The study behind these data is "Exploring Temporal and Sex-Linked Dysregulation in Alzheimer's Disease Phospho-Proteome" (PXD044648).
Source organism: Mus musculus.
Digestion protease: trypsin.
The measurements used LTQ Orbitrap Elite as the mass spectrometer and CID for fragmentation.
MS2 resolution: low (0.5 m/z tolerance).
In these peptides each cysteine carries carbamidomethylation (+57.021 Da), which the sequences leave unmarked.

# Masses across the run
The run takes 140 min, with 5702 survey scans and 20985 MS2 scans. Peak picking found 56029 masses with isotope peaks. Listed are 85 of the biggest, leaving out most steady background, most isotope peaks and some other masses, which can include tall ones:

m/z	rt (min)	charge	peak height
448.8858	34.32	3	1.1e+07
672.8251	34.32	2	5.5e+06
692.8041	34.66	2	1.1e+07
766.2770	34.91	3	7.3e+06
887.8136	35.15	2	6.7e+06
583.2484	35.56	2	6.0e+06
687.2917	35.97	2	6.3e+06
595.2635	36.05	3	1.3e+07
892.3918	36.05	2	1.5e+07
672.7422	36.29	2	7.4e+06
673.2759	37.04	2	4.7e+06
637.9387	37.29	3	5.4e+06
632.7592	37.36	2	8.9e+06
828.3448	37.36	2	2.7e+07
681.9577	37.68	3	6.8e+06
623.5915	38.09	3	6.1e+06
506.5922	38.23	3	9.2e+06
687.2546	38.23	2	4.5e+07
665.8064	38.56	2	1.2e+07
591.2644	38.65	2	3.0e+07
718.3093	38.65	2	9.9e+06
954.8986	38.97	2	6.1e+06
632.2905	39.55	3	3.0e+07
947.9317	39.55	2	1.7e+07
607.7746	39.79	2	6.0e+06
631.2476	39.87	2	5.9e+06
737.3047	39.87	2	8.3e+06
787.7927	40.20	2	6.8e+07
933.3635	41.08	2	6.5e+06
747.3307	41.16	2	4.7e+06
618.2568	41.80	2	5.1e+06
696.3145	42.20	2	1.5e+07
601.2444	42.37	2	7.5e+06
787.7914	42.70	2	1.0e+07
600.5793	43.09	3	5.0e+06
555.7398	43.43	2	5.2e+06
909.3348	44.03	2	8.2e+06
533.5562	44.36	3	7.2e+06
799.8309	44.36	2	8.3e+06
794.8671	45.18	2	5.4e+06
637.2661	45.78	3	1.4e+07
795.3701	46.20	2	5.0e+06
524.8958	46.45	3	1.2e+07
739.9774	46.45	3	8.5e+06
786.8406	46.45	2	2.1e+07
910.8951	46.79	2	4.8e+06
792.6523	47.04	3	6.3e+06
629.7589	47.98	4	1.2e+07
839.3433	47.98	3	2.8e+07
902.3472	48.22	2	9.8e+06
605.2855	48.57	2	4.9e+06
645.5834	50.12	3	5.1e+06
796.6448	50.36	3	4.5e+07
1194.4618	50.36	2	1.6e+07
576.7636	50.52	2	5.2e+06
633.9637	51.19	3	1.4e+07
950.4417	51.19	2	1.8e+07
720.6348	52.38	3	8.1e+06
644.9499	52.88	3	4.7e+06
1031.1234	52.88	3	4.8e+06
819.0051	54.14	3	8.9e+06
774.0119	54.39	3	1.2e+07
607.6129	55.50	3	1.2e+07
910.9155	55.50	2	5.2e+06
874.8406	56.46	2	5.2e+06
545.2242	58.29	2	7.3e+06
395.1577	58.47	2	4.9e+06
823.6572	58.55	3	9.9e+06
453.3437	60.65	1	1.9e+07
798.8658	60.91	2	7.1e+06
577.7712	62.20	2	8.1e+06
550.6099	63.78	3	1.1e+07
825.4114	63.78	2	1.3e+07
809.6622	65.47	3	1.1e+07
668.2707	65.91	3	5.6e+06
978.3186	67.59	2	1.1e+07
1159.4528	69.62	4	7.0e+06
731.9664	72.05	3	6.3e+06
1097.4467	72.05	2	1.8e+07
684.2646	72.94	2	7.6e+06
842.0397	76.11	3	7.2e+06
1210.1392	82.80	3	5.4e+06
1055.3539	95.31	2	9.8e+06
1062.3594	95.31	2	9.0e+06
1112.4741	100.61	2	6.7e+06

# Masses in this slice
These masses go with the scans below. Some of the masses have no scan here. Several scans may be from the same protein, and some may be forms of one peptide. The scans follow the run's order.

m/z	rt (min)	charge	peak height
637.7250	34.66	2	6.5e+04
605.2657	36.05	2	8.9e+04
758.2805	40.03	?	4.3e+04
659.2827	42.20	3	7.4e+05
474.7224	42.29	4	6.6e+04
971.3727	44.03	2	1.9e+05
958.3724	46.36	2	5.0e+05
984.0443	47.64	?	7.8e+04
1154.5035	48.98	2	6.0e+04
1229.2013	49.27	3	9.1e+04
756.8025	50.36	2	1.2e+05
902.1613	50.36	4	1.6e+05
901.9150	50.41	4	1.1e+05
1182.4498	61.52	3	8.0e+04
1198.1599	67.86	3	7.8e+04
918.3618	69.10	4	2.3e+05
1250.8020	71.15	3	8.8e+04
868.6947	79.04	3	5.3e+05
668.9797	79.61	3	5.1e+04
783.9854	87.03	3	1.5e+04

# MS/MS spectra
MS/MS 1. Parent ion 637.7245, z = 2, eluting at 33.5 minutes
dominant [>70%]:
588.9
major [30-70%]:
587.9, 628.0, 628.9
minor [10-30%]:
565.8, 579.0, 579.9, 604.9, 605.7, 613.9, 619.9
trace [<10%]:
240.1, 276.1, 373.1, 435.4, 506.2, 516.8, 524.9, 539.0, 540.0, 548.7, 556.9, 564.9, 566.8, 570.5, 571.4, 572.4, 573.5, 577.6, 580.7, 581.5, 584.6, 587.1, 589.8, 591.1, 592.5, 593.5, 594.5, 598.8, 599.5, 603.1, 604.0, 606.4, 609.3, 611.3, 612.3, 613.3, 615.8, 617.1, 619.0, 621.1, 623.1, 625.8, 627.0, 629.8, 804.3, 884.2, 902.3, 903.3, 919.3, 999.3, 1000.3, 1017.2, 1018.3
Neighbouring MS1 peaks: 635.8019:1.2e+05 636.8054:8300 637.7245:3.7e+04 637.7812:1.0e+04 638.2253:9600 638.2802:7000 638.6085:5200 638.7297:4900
Matched peaks: y2 at 276.1, y4 at 506.2, y5 at 619.9, y7 at 902.3, y8 at 1017.2, y9^2 at 565.8, y10^2 at 609.3, b5 at 540.0, y5-NH3 at 603.1, y7-H3PO4 at 804.3, y8-H3PO4 at 919.3, y9-H3PO4^2 at 516.8, prec-H3PO4^2 at 588.9, prec-H2O^2 at 628.9, y5 isotope at 621.1, y7 isotope at 903.3, y8 isotope at 1018.3
Putative IDs:
1) GSLDS[+79.9663]DNDDEK | 99%
Protein: Anion exchange protein (Slc4a4, E9Q8N8)

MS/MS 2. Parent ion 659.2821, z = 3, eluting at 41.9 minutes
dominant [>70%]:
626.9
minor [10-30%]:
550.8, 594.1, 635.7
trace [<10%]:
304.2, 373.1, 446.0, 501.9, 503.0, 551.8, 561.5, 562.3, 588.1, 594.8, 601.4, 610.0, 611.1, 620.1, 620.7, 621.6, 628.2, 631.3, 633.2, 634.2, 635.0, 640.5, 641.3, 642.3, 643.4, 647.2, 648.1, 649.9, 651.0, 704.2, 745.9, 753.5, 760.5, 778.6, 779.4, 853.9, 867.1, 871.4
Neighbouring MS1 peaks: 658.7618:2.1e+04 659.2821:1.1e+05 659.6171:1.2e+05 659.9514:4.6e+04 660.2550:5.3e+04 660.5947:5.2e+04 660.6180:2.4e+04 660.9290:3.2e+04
Matched peaks: y3 at 373.1, y9^2 at 550.8, y5-NH3 at 594.1, y6-H3PO4 at 641.3, y9-H3PO4^2 at 501.9, y11-H3PO4^2 at 620.7, b8-H3PO4 at 778.6, prec-H3PO4^3 at 626.9, b8-H3PO4 isotope at 779.4
Putative IDs:
1) RLPSSPAS[+79.9663]PS[+79.9663]PKGT[+79.9663]PEK | 40%
2) RLPSS[+79.9663]PASPS[+79.9663]PKGT[+79.9663]PEK | 35%
3) RLPS[+79.9663]SPASPS[+79.9663]PKGT[+79.9663]PEK | 10%
These differ only in where the modification sits.
Protein: Band 4.1-like protein 1 (Epb41l1, Q9Z2H5)

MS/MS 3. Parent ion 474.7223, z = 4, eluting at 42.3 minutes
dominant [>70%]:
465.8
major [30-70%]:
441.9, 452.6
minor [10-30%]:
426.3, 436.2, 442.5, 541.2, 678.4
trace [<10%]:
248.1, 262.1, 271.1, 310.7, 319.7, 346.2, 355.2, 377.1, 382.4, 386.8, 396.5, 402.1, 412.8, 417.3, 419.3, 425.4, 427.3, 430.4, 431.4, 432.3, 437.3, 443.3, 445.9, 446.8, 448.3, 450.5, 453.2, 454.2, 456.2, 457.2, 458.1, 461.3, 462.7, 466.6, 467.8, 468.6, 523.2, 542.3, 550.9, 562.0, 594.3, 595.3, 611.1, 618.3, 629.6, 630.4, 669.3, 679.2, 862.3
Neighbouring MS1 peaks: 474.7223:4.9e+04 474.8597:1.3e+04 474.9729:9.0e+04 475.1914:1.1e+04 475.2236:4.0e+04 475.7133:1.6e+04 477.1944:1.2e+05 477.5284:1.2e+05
Matched peaks: y9^2 at 550.9, y12^2 at 678.4, y12^3 at 452.6, y4-H3PO4 at 456.2, y8-H3PO4^2 at 453.2, b4-H2O at 436.2, a4 at 426.3, b5 or b15^3 at 541.2, b4-H2O isotope at 437.3
Putative IDs:
1) RLPSSPASPS[+79.9663]PKGT[+79.9663]PEK | 75%
2) RLPSSPAS[+79.9663]PSPKGT[+79.9663]PEK | 15%
3) RLPSSPAS[+79.9663]PS[+79.9663]PKGTPEK | 5%
These differ only in where the modification sits.
Protein: Band 4.1-like protein 1 (Epb41l1, Q9Z2H5)

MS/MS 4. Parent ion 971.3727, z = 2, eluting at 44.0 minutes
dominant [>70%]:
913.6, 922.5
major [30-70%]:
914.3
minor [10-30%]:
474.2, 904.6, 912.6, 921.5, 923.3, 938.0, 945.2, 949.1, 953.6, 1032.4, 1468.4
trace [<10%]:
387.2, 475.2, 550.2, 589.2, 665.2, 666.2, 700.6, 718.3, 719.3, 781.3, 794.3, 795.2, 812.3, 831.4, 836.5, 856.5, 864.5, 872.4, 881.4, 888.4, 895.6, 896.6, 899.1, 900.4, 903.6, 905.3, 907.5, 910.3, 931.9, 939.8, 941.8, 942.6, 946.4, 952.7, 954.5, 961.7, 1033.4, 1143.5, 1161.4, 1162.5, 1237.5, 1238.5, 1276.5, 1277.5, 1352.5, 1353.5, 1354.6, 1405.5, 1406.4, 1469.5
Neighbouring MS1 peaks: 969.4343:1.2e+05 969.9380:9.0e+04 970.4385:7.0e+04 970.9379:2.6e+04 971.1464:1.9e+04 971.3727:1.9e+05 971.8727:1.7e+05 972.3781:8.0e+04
Matched peaks: y3 at 387.2, y4 at 474.2, y5 at 589.2, y6 at 718.3, y7 at 831.4, y8 at 888.4, y9 at 945.2, y10 at 1032.4, y11 at 1161.4, y12 at 1276.5, y13 at 1405.5, b6 at 666.2, b7 at 781.3, b8 at 910.3, b14 at 1468.4, y11-H2O at 1143.5, b8-H3PO4 at 812.3, prec-H3PO4^2 at 922.5, y4 isotope at 475.2, y6 isotope at 719.3, y9 isotope at 946.4, y10 isotope at 1033.4, y11 isotope at 1162.5, y12 isotope at 1277.5, y13 isotope at 1406.4, b14 isotope at 1469.5
Putative IDs:
1) GPS[+79.9663]SQEDESGGLEDSPDR | 60%
2) GPSS[+79.9663]QEDESGGLEDSPDR | 40%
These differ only in where the modification sits.
Protein: Band 4.1-like protein 1 (Epb41l1, Q9Z2H5)

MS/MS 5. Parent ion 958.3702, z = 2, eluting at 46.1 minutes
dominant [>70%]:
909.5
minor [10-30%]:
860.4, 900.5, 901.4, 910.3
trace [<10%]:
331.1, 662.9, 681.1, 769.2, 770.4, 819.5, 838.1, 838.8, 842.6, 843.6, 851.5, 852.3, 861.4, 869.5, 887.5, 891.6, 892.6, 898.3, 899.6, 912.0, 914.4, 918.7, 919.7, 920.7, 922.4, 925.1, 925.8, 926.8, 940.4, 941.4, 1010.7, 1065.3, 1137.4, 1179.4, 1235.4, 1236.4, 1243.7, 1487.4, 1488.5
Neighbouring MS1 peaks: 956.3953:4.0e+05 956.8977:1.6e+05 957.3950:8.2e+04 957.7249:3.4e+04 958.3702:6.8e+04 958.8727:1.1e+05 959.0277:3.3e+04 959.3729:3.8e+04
Matched peaks: y3 at 331.1, y7 at 898.3, y10 at 1235.4, y15^2 at 900.5, b6 at 681.1, y10-H3PO4 at 1137.4, b13-H3PO4 at 1487.4, b8 or y15-H3PO4^2 at 851.5, prec-H3PO4^2 at 909.5, y10 isotope at 1236.4, b13-H3PO4 isotope at 1488.5
Putative IDs:
1) DYSEADGLS[+79.9663]ERTT[+79.9663]PSK | 60%
2) DYSEADGLS[+79.9663]ERT[+79.9663]TPSK | 10%
3) DYS[+79.9663]EADGLSERTT[+79.9663]PSK | 5%
These differ only in where the modification sits.
Protein: Band 4.1-like protein 1 (Epb41l1, Q9Z2H5), if the peptide is right

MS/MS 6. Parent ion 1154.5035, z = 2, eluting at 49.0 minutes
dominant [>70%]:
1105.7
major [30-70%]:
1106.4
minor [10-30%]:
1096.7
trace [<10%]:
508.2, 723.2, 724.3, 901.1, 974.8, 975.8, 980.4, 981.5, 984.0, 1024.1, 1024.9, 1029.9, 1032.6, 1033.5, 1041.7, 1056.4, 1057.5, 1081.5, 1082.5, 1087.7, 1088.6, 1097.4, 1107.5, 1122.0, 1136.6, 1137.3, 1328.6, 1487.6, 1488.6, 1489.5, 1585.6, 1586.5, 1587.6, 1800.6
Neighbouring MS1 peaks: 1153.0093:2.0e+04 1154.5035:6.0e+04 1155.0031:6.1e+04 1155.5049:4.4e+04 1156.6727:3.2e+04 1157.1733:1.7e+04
Matched peaks: y4 at 508.2, y13 at 1585.6, b6 at 723.2, b8 at 980.4, b17^2 at 1024.1, b18^2 at 1081.5, y13-H3PO4 at 1487.6, b14-H3PO4 at 1587.6, b17-H3PO4^2 at 974.8, b18-H3PO4^2 at 1032.6, prec-H3PO4^2 at 1105.7, b6 isotope at 724.3, b8 isotope at 981.5, y13-H3PO4 isotope at 1488.6, y13 isotope at 1586.5
Putative IDs:
1) HLTQQDTRPAEQS[+79.9663]LDMDDK | 85%
Protein: Band 4.1-like protein 1 (Epb41l1, Q9Z2H5)

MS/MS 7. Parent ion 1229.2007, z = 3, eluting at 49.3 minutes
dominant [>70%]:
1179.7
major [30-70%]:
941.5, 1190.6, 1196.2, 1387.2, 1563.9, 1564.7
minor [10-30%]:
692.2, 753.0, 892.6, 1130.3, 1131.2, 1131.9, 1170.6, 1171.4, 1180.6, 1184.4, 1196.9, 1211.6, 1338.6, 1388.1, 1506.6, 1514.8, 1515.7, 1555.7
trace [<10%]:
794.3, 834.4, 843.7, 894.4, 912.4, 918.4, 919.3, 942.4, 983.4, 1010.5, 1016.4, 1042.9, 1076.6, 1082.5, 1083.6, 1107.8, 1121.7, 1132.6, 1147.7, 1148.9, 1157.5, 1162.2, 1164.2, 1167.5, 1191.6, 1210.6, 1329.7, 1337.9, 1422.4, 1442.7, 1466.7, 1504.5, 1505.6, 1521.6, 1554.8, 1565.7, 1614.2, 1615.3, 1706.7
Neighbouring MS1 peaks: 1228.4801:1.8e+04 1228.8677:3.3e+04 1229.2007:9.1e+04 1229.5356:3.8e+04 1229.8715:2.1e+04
Matched peaks: y6 at 692.2, y8 at 918.4, y14^2 at 753.0, y17^2 at 941.5, y19^2 at 1082.5, y20^2 at 1131.9, y21^2 at 1167.5, y25^2 at 1338.6, y26^2 at 1387.2, y29^2 at 1563.9, y29^3 at 1042.9, y30^2 at 1614.2, y30^3 at 1076.6, b8 at 912.4, b15 at 1521.6, y15-H3PO4^2 at 794.3, y25-H2O^2 at 1329.7, y29-H3PO4^2 at 1514.8, y29-H2O^2 at 1554.8, b8-H2O at 894.4, b30-H3PO4^2 at 1555.7, b33-H3PO4^3 at 1147.7, y28^3 or y29-H3PO4^3 at 1010.5, prec-H3PO4^3 at 1196.2, y8 isotope at 919.3
Putative IDs:
1) AQEETPQQPEAAAAVTT[+79.9663]PVT[+79.9663]PAGHSHPETNSNEK as its M+1 isotope | 65%
2) AQEETPQQPEAAAAVT[+79.9663]TPVT[+79.9663]PAGHSHPETNSNEK as its M+1 isotope | 15%
These differ only in where the modification sits.
Protein: Band 4.1-like protein 1 (Epb41l1, Q9Z2H5)

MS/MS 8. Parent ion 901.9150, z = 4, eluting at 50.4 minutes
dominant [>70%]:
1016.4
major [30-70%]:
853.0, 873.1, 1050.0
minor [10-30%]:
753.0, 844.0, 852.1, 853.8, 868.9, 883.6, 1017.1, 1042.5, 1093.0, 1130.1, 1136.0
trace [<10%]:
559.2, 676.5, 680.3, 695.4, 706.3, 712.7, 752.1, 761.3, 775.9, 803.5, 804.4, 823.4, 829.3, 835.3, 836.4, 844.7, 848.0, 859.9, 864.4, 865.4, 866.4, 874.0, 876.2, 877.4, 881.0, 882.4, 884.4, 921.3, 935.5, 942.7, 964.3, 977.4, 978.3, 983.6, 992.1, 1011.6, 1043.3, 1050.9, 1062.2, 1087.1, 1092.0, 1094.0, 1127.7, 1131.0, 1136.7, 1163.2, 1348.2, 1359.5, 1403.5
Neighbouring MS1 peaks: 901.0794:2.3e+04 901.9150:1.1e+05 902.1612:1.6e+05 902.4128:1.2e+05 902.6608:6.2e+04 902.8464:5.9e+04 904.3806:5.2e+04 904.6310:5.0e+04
Matched peaks: y14^2 at 753.0, y16^2 at 853.0, y19^2 at 1042.5, y20^2 at 1092.0, y21^2 at 1127.7, y22^2 at 1163.2, y29^3 at 1016.4, y30^3 at 1050.0, y31^3 at 1093.0, y32^3 at 1136.0, b5 at 559.2, b17-H3PO4^2 at 853.8, prec-H3PO4^4 at 877.4
Putative IDs:
1) AQEETPQQPEAAAAVTT[+79.9663]PVTPAGHSHPETNSNEK | 75%
2) AQEETPQQPEAAAAVT[+79.9663]TPVTPAGHSHPETNSNEK | 10%
3) AQEETPQQPEAAAAVTTPVT[+79.9663]PAGHSHPETNSNEK | 5%
These differ only in where the modification sits.
Protein: Band 4.1-like protein 1 (Epb41l1, Q9Z2H5)

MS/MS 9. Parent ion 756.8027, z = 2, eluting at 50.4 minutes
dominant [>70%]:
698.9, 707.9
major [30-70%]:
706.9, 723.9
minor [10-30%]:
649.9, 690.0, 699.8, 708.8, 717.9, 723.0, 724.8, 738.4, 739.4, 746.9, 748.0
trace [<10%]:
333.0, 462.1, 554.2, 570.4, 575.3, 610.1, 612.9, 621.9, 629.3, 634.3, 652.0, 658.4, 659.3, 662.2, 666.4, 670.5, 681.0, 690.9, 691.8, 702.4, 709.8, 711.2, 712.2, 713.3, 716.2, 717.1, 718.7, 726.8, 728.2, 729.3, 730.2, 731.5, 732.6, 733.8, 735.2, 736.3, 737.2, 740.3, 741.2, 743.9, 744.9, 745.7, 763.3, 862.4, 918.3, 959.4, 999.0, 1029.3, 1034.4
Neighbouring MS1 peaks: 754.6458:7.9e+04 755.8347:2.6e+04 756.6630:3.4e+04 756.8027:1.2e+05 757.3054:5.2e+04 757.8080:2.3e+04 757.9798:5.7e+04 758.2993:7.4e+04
Matched peaks: y4 at 462.1, y5 at 575.3, y6 at 662.2, y8 at 862.4, prec-H3PO4^2 at 707.9, prec-H2O^2 at 748.0
Putative IDs:
1) TAS[+79.9663]GSS[+79.9663]VTSLEGTR | 50%
2) TASGS[+79.9663]S[+79.9663]VTSLEGTR | 20%
3) TAS[+79.9663]GS[+79.9663]SVTSLEGTR | 10%
4) T[+79.9663]ASGSS[+79.9663]VTSLEGTR | 10%
These differ only in where the modification sits.
Protein: Protein NDRG1 (Ndrg1, Q62433)

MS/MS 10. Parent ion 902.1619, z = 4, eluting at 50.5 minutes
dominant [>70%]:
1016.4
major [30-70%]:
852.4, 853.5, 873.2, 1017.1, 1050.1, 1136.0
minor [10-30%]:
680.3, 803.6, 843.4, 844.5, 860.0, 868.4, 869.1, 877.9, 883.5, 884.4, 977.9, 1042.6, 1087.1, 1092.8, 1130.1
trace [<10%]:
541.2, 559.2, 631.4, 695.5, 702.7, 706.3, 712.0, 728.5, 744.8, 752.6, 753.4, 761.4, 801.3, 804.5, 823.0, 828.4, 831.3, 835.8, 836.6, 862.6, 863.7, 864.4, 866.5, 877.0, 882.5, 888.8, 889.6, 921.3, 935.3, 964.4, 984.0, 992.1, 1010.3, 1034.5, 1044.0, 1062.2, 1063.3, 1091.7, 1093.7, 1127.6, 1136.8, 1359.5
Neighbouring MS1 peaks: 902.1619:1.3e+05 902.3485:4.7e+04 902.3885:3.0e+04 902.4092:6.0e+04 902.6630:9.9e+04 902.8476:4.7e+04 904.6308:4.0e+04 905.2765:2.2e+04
Matched peaks: y15^2 at 803.6, y19^2 at 1042.6, y21^2 at 1127.6, y29^3 at 1016.4, y30^3 at 1050.1, y32^3 at 1136.0, b5 at 559.2, b5-H2O at 541.2, b17-H3PO4^2 at 853.5, a8 at 884.4
Putative IDs:
1) AQEETPQQPEAAAAVTT[+79.9663]PVTPAGHSHPETNSNEK as its M+1 isotope | 20%
2) AQEETPQQPEAAAAVTTPVTPAGHSHPETNS[+79.9663]NEK as its M+1 isotope | 10%
3) AQEETPQQPEAAAAVTTPVT[+79.9663]PAGHSHPETNSNEK as its M+1 isotope | 10%
4) AQEET[+79.9663]PQQPEAAAAVTTPVTPAGHSHPETNSNEK as its M+1 isotope | 10%
These differ only in where the modification sits.
Protein: Band 4.1-like protein 1 (Epb41l1, Q9Z2H5), if the peptide is right

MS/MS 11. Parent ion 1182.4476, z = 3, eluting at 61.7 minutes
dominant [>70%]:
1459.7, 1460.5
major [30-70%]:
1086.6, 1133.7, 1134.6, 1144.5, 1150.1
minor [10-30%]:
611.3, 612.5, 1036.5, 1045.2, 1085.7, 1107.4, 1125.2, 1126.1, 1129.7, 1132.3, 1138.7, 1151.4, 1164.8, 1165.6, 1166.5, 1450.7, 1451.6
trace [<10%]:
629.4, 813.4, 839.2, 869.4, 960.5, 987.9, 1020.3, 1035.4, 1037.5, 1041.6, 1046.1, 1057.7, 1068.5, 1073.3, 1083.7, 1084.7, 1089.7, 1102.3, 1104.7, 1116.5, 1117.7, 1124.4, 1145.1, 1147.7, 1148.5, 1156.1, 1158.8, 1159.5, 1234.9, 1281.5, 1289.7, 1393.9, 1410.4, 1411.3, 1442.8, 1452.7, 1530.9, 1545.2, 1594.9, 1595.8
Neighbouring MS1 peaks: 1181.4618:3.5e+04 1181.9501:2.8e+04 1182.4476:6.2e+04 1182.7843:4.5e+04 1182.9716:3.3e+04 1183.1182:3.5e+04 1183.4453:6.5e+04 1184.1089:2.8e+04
Matched peaks: y8 at 1035.4, y19^2 at 1148.5, y21^2 at 1289.7, y27^2 at 1594.9, b8 at 629.4, b8-H2O at 611.3, b14-H3PO4 at 1281.5, b21-H2O^2 at 1068.5, a12 at 1107.4, prec-H3PO4^3 at 1150.1
Putative IDs:
1) GASAATGIPLES[+79.9663]DEDSNDNDNDLENENCM[+15.9949]HTN | 50%
2) GASAATGIPLESDEDS[+79.9663]NDNDNDLENENCM[+15.9949]HTN | 25%
3) GAS[+79.9663]AATGIPLESDEDSNDNDNDLENENCM[+15.9949]HTN | 5%
These differ only in where the modification sits.
Protein: Ubiquitin carboxyl-terminal hydrolase 15 (Usp15, Q8R5H1)

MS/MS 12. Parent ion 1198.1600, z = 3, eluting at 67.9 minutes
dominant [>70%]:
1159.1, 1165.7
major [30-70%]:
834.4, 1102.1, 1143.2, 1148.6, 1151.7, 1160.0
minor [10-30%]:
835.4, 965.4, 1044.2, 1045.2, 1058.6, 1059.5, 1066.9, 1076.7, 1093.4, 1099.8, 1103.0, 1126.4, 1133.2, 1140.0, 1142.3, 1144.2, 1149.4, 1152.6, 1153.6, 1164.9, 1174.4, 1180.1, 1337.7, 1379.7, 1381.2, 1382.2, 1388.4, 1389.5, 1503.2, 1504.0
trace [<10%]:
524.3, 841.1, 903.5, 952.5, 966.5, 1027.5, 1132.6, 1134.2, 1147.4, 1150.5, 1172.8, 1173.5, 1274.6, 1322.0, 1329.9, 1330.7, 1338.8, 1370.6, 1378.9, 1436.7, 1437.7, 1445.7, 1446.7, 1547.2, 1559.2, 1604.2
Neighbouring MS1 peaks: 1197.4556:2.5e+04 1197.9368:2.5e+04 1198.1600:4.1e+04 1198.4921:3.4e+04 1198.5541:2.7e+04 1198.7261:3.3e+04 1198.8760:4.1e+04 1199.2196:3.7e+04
Matched peaks: y7 at 834.4, y8 at 965.4, y16^2 at 952.5, y18^2 at 1058.6, y19^2 at 1102.1, y20^2 at 1159.1, y24^2 at 1337.7, y25^2 at 1381.2, y26^2 at 1445.7, y27^2 at 1503.2, b14 at 1388.4, b21^2 at 1066.9, y10-H2O at 1173.5, y10-NH3 at 1174.4, y11-H3PO4 at 1274.6, y16-H3PO4^2 at 903.5, y26-H2O^2 at 1436.7, b12-H2O at 1126.4, b23-H3PO4^2 at 1151.7, b26-H3PO4^2 at 1329.9, prec-H3PO4^3 at 1164.9, y7 isotope at 835.4, y8 isotope at 966.5, b14 isotope at 1389.5
Putative IDs:
1) GPSSQEDESGGLEDSPDRGACST[+79.9663]PEMPQFESVK as its M+2 isotope | 55%
2) GPSSQEDESGGLEDSPDRGACS[+79.9663]TPEMPQFESVK as its M+2 isotope | 30%
3) GPSSQEDESGGLEDS[+79.9663]PDRGACSTPEMPQFESVK as its M+2 isotope | 5%
These differ only in where the modification sits.
Protein: Band 4.1-like protein 1 (Epb41l1, Q9Z2H5)

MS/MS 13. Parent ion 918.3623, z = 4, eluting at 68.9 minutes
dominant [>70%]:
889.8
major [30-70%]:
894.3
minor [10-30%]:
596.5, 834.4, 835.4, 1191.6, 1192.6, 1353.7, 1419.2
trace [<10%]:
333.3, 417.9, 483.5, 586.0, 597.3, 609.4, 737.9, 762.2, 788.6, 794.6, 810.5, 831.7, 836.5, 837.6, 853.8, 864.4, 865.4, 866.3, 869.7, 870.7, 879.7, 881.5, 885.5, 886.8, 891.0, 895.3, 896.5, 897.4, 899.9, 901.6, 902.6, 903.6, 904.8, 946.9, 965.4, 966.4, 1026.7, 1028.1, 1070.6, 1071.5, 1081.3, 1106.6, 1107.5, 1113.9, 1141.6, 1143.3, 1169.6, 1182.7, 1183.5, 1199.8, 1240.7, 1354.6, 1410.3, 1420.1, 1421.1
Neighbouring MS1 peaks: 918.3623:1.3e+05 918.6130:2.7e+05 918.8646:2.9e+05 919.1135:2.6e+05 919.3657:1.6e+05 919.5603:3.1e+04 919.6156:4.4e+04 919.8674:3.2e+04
Matched peaks: y3 at 333.3, y5 at 609.4, y7 at 834.4, y8 at 965.4, y10^2 at 596.5, b21^2 at 1106.6, b25^2 at 1353.7, b26^2 at 1419.2, y10 or b23-H3PO4^2 at 1191.6, prec-H3PO4^4 at 894.3, y8 isotope at 966.4
Putative IDs:
1) GPSSQEDESGGLEDS[+79.9663]PDRGACST[+79.9663]PEMPQFESVK | 35%
2) GPSSQEDESGGLEDS[+79.9663]PDRGACS[+79.9663]TPEMPQFESVK | 20%
3) GPSSQEDES[+79.9663]GGLEDSPDRGACST[+79.9663]PEMPQFESVK | 5%
4) GPSSQEDES[+79.9663]GGLEDS[+79.9663]PDRGACSTPEMPQFESVK | 5%
These differ only in where the modification sits.
Protein: Band 4.1-like protein 1 (Epb41l1, Q9Z2H5), if the peptide is right

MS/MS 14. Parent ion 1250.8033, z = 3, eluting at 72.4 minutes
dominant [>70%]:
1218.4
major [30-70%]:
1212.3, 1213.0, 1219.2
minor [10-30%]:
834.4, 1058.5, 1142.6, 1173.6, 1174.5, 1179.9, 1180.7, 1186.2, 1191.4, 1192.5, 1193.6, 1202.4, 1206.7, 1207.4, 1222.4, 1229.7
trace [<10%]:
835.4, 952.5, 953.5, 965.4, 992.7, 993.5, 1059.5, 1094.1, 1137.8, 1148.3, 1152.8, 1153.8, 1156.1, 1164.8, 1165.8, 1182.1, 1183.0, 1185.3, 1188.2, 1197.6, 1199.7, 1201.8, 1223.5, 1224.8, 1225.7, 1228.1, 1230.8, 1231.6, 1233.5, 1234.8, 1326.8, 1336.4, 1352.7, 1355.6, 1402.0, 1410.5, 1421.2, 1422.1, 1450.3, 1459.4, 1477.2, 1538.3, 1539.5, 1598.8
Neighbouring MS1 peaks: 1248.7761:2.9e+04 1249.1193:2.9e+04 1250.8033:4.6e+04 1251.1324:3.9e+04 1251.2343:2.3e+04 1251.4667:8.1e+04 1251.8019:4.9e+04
Matched peaks: no ion series assigned
Putative IDs: no peptide assigned

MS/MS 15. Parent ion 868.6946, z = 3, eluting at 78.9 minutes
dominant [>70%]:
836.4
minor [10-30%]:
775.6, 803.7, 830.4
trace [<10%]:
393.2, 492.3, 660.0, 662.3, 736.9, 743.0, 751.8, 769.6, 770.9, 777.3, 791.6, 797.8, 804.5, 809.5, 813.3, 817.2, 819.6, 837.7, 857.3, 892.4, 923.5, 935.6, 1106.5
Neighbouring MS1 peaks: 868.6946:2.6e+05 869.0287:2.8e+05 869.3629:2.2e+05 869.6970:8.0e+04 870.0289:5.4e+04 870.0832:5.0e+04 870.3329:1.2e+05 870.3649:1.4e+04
Matched peaks: y6 at 662.3, y19^3 at 775.6, prec-H3PO4^3 at 836.4
Putative IDs:
1) S[+79.9663]LPELDRDKS[+79.9663]DS[+79.9663]ETEGLVFAR | 75%
2) S[+79.9663]LPELDRDKS[+79.9663]DSET[+79.9663]EGLVFAR | 5%
These differ only in where the modification sits.
Protein: a variant or close relative of Band 4.1-like protein 1 (Epb41l1, Q9Z2H5)

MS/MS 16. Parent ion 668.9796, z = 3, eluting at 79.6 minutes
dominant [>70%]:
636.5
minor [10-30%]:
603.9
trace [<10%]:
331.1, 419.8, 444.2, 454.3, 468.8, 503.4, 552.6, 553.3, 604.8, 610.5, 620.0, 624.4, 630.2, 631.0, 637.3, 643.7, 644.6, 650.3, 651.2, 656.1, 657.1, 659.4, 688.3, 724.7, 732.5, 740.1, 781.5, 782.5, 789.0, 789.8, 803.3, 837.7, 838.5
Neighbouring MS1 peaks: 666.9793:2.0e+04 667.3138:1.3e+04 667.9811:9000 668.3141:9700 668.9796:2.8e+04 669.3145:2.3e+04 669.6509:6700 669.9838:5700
Matched peaks: y3 at 331.1, b7^2 at 468.8, b10^2 at 659.4, b12^2 at 781.5, b7-H3PO4 at 838.5, b8-H3PO4^2 at 503.4, b12-H3PO4^2 at 732.5, b13-H3PO4^2 at 789.0, prec-H3PO4^3 at 636.5
Putative IDs:
1) RS[+79.9663]LDRLDS[+79.9663]VDMLLPSK | 99%
Protein: Disks large-associated protein 4 (Dlgap4, B1AZP2)

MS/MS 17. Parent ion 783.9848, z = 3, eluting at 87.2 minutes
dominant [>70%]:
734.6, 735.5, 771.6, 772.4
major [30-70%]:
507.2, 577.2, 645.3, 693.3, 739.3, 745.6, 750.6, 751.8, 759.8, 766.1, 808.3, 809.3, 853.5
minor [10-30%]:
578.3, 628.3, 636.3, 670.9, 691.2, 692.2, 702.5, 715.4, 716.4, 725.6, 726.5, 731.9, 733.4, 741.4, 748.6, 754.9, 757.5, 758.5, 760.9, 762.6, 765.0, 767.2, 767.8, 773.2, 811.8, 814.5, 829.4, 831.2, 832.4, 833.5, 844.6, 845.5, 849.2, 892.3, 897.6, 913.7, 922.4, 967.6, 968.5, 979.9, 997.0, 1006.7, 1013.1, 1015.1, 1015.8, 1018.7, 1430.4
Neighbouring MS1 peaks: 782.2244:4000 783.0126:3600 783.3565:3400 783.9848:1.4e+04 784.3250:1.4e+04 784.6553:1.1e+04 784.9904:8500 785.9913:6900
Matched peaks: y5 at 507.2, y6 at 636.3, y7 at 693.3, y8 at 808.3, y15^2 at 853.5, y18^2 at 1018.7, b6 at 645.3, b7 at 831.2, b12^2 at 715.4, b13^2 at 771.6, b14^2 at 829.4, b16^2 at 922.4, b19^2 at 1015.1, y16-H3PO4^2 at 897.6, b6-NH3 at 628.3, y8 isotope at 809.3
Putative IDs:
1) SNISGWWSS[+79.9663]DDNLDGEGGAFR | 45%
2) SNISGWWS[+79.9663]SDDNLDGEGGAFR | 45%
These differ only in where the modification sits.
Protein: Disks large-associated protein 4 (Dlgap4, B1AZP2)

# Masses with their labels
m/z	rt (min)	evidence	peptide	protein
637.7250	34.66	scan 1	GSLDS[+79.9663]DNDDEK	Slc4a4
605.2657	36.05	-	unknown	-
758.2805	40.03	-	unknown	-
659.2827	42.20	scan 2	RLPSSPAS[+79.9663]PS[+79.9663]PKGT[+79.9663]PEK (site uncertain)	Epb41l1
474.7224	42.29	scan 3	RLPSSPASPS[+79.9663]PKGT[+79.9663]PEK (site uncertain)	Epb41l1
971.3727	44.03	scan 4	GPS[+79.9663]SQEDESGGLEDSPDR (site uncertain)	Epb41l1
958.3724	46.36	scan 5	DYSEADGLS[+79.9663]ERTT[+79.9663]PSK (uncertain)	Epb41l1, if the peptide is right
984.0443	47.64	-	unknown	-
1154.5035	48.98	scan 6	HLTQQDTRPAEQS[+79.9663]LDMDDK	Epb41l1
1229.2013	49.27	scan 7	AQEETPQQPEAAAAVTT[+79.9663]PVT[+79.9663]PAGHSHPETNSNEK as its M+1 isotope (site uncertain)	Epb41l1
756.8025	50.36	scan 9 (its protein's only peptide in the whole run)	TAS[+79.9663]GSS[+79.9663]VTSLEGTR (site uncertain)	Ndrg1 (rests on one peptide)
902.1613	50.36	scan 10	AQEETPQQPEAAAAVTT[+79.9663]PVTPAGHSHPETNSNEK as its M+1 isotope (only a guess)	Epb41l1, if the peptide is right
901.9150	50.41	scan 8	AQEETPQQPEAAAAVTT[+79.9663]PVTPAGHSHPETNSNEK (site uncertain)	Epb41l1
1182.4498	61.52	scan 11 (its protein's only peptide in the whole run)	GASAATGIPLES[+79.9663]DEDSNDNDNDLENENCM[+15.9949]HTN (site uncertain)	Usp15 (rests on one peptide)
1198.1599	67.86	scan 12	GPSSQEDESGGLEDSPDRGACST[+79.9663]PEMPQFESVK as its M+2 isotope (site uncertain)	Epb41l1
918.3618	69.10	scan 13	GPSSQEDESGGLEDS[+79.9663]PDRGACST[+79.9663]PEMPQFESVK (only a guess)	Epb41l1, if the peptide is right
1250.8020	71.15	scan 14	unknown	-
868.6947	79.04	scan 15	S[+79.9663]LPELDRDKS[+79.9663]DS[+79.9663]ETEGLVFAR (site uncertain)	a variant or close relative of Epb41l1
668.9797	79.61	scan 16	RS[+79.9663]LDRLDS[+79.9663]VDMLLPSK	Dlgap4
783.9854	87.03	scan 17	SNISGWWSS[+79.9663]DDNLDGEGGAFR (site uncertain)	Dlgap4

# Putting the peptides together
- Scans 2, 3, 4, 6, 7, 8, 12 and 15: 6 peptides of Band 4.1-like protein 1 (Epb41l1, Q9Z2H5) or of its close relatives. Scans 5, 10 and 13 may belong here too.
- Scans 16 and 17: 2 peptides of Disks large-associated protein 4 (Dlgap4, B1AZP2). These scans cover residues 199-219 and 414-429 of its 992 residues.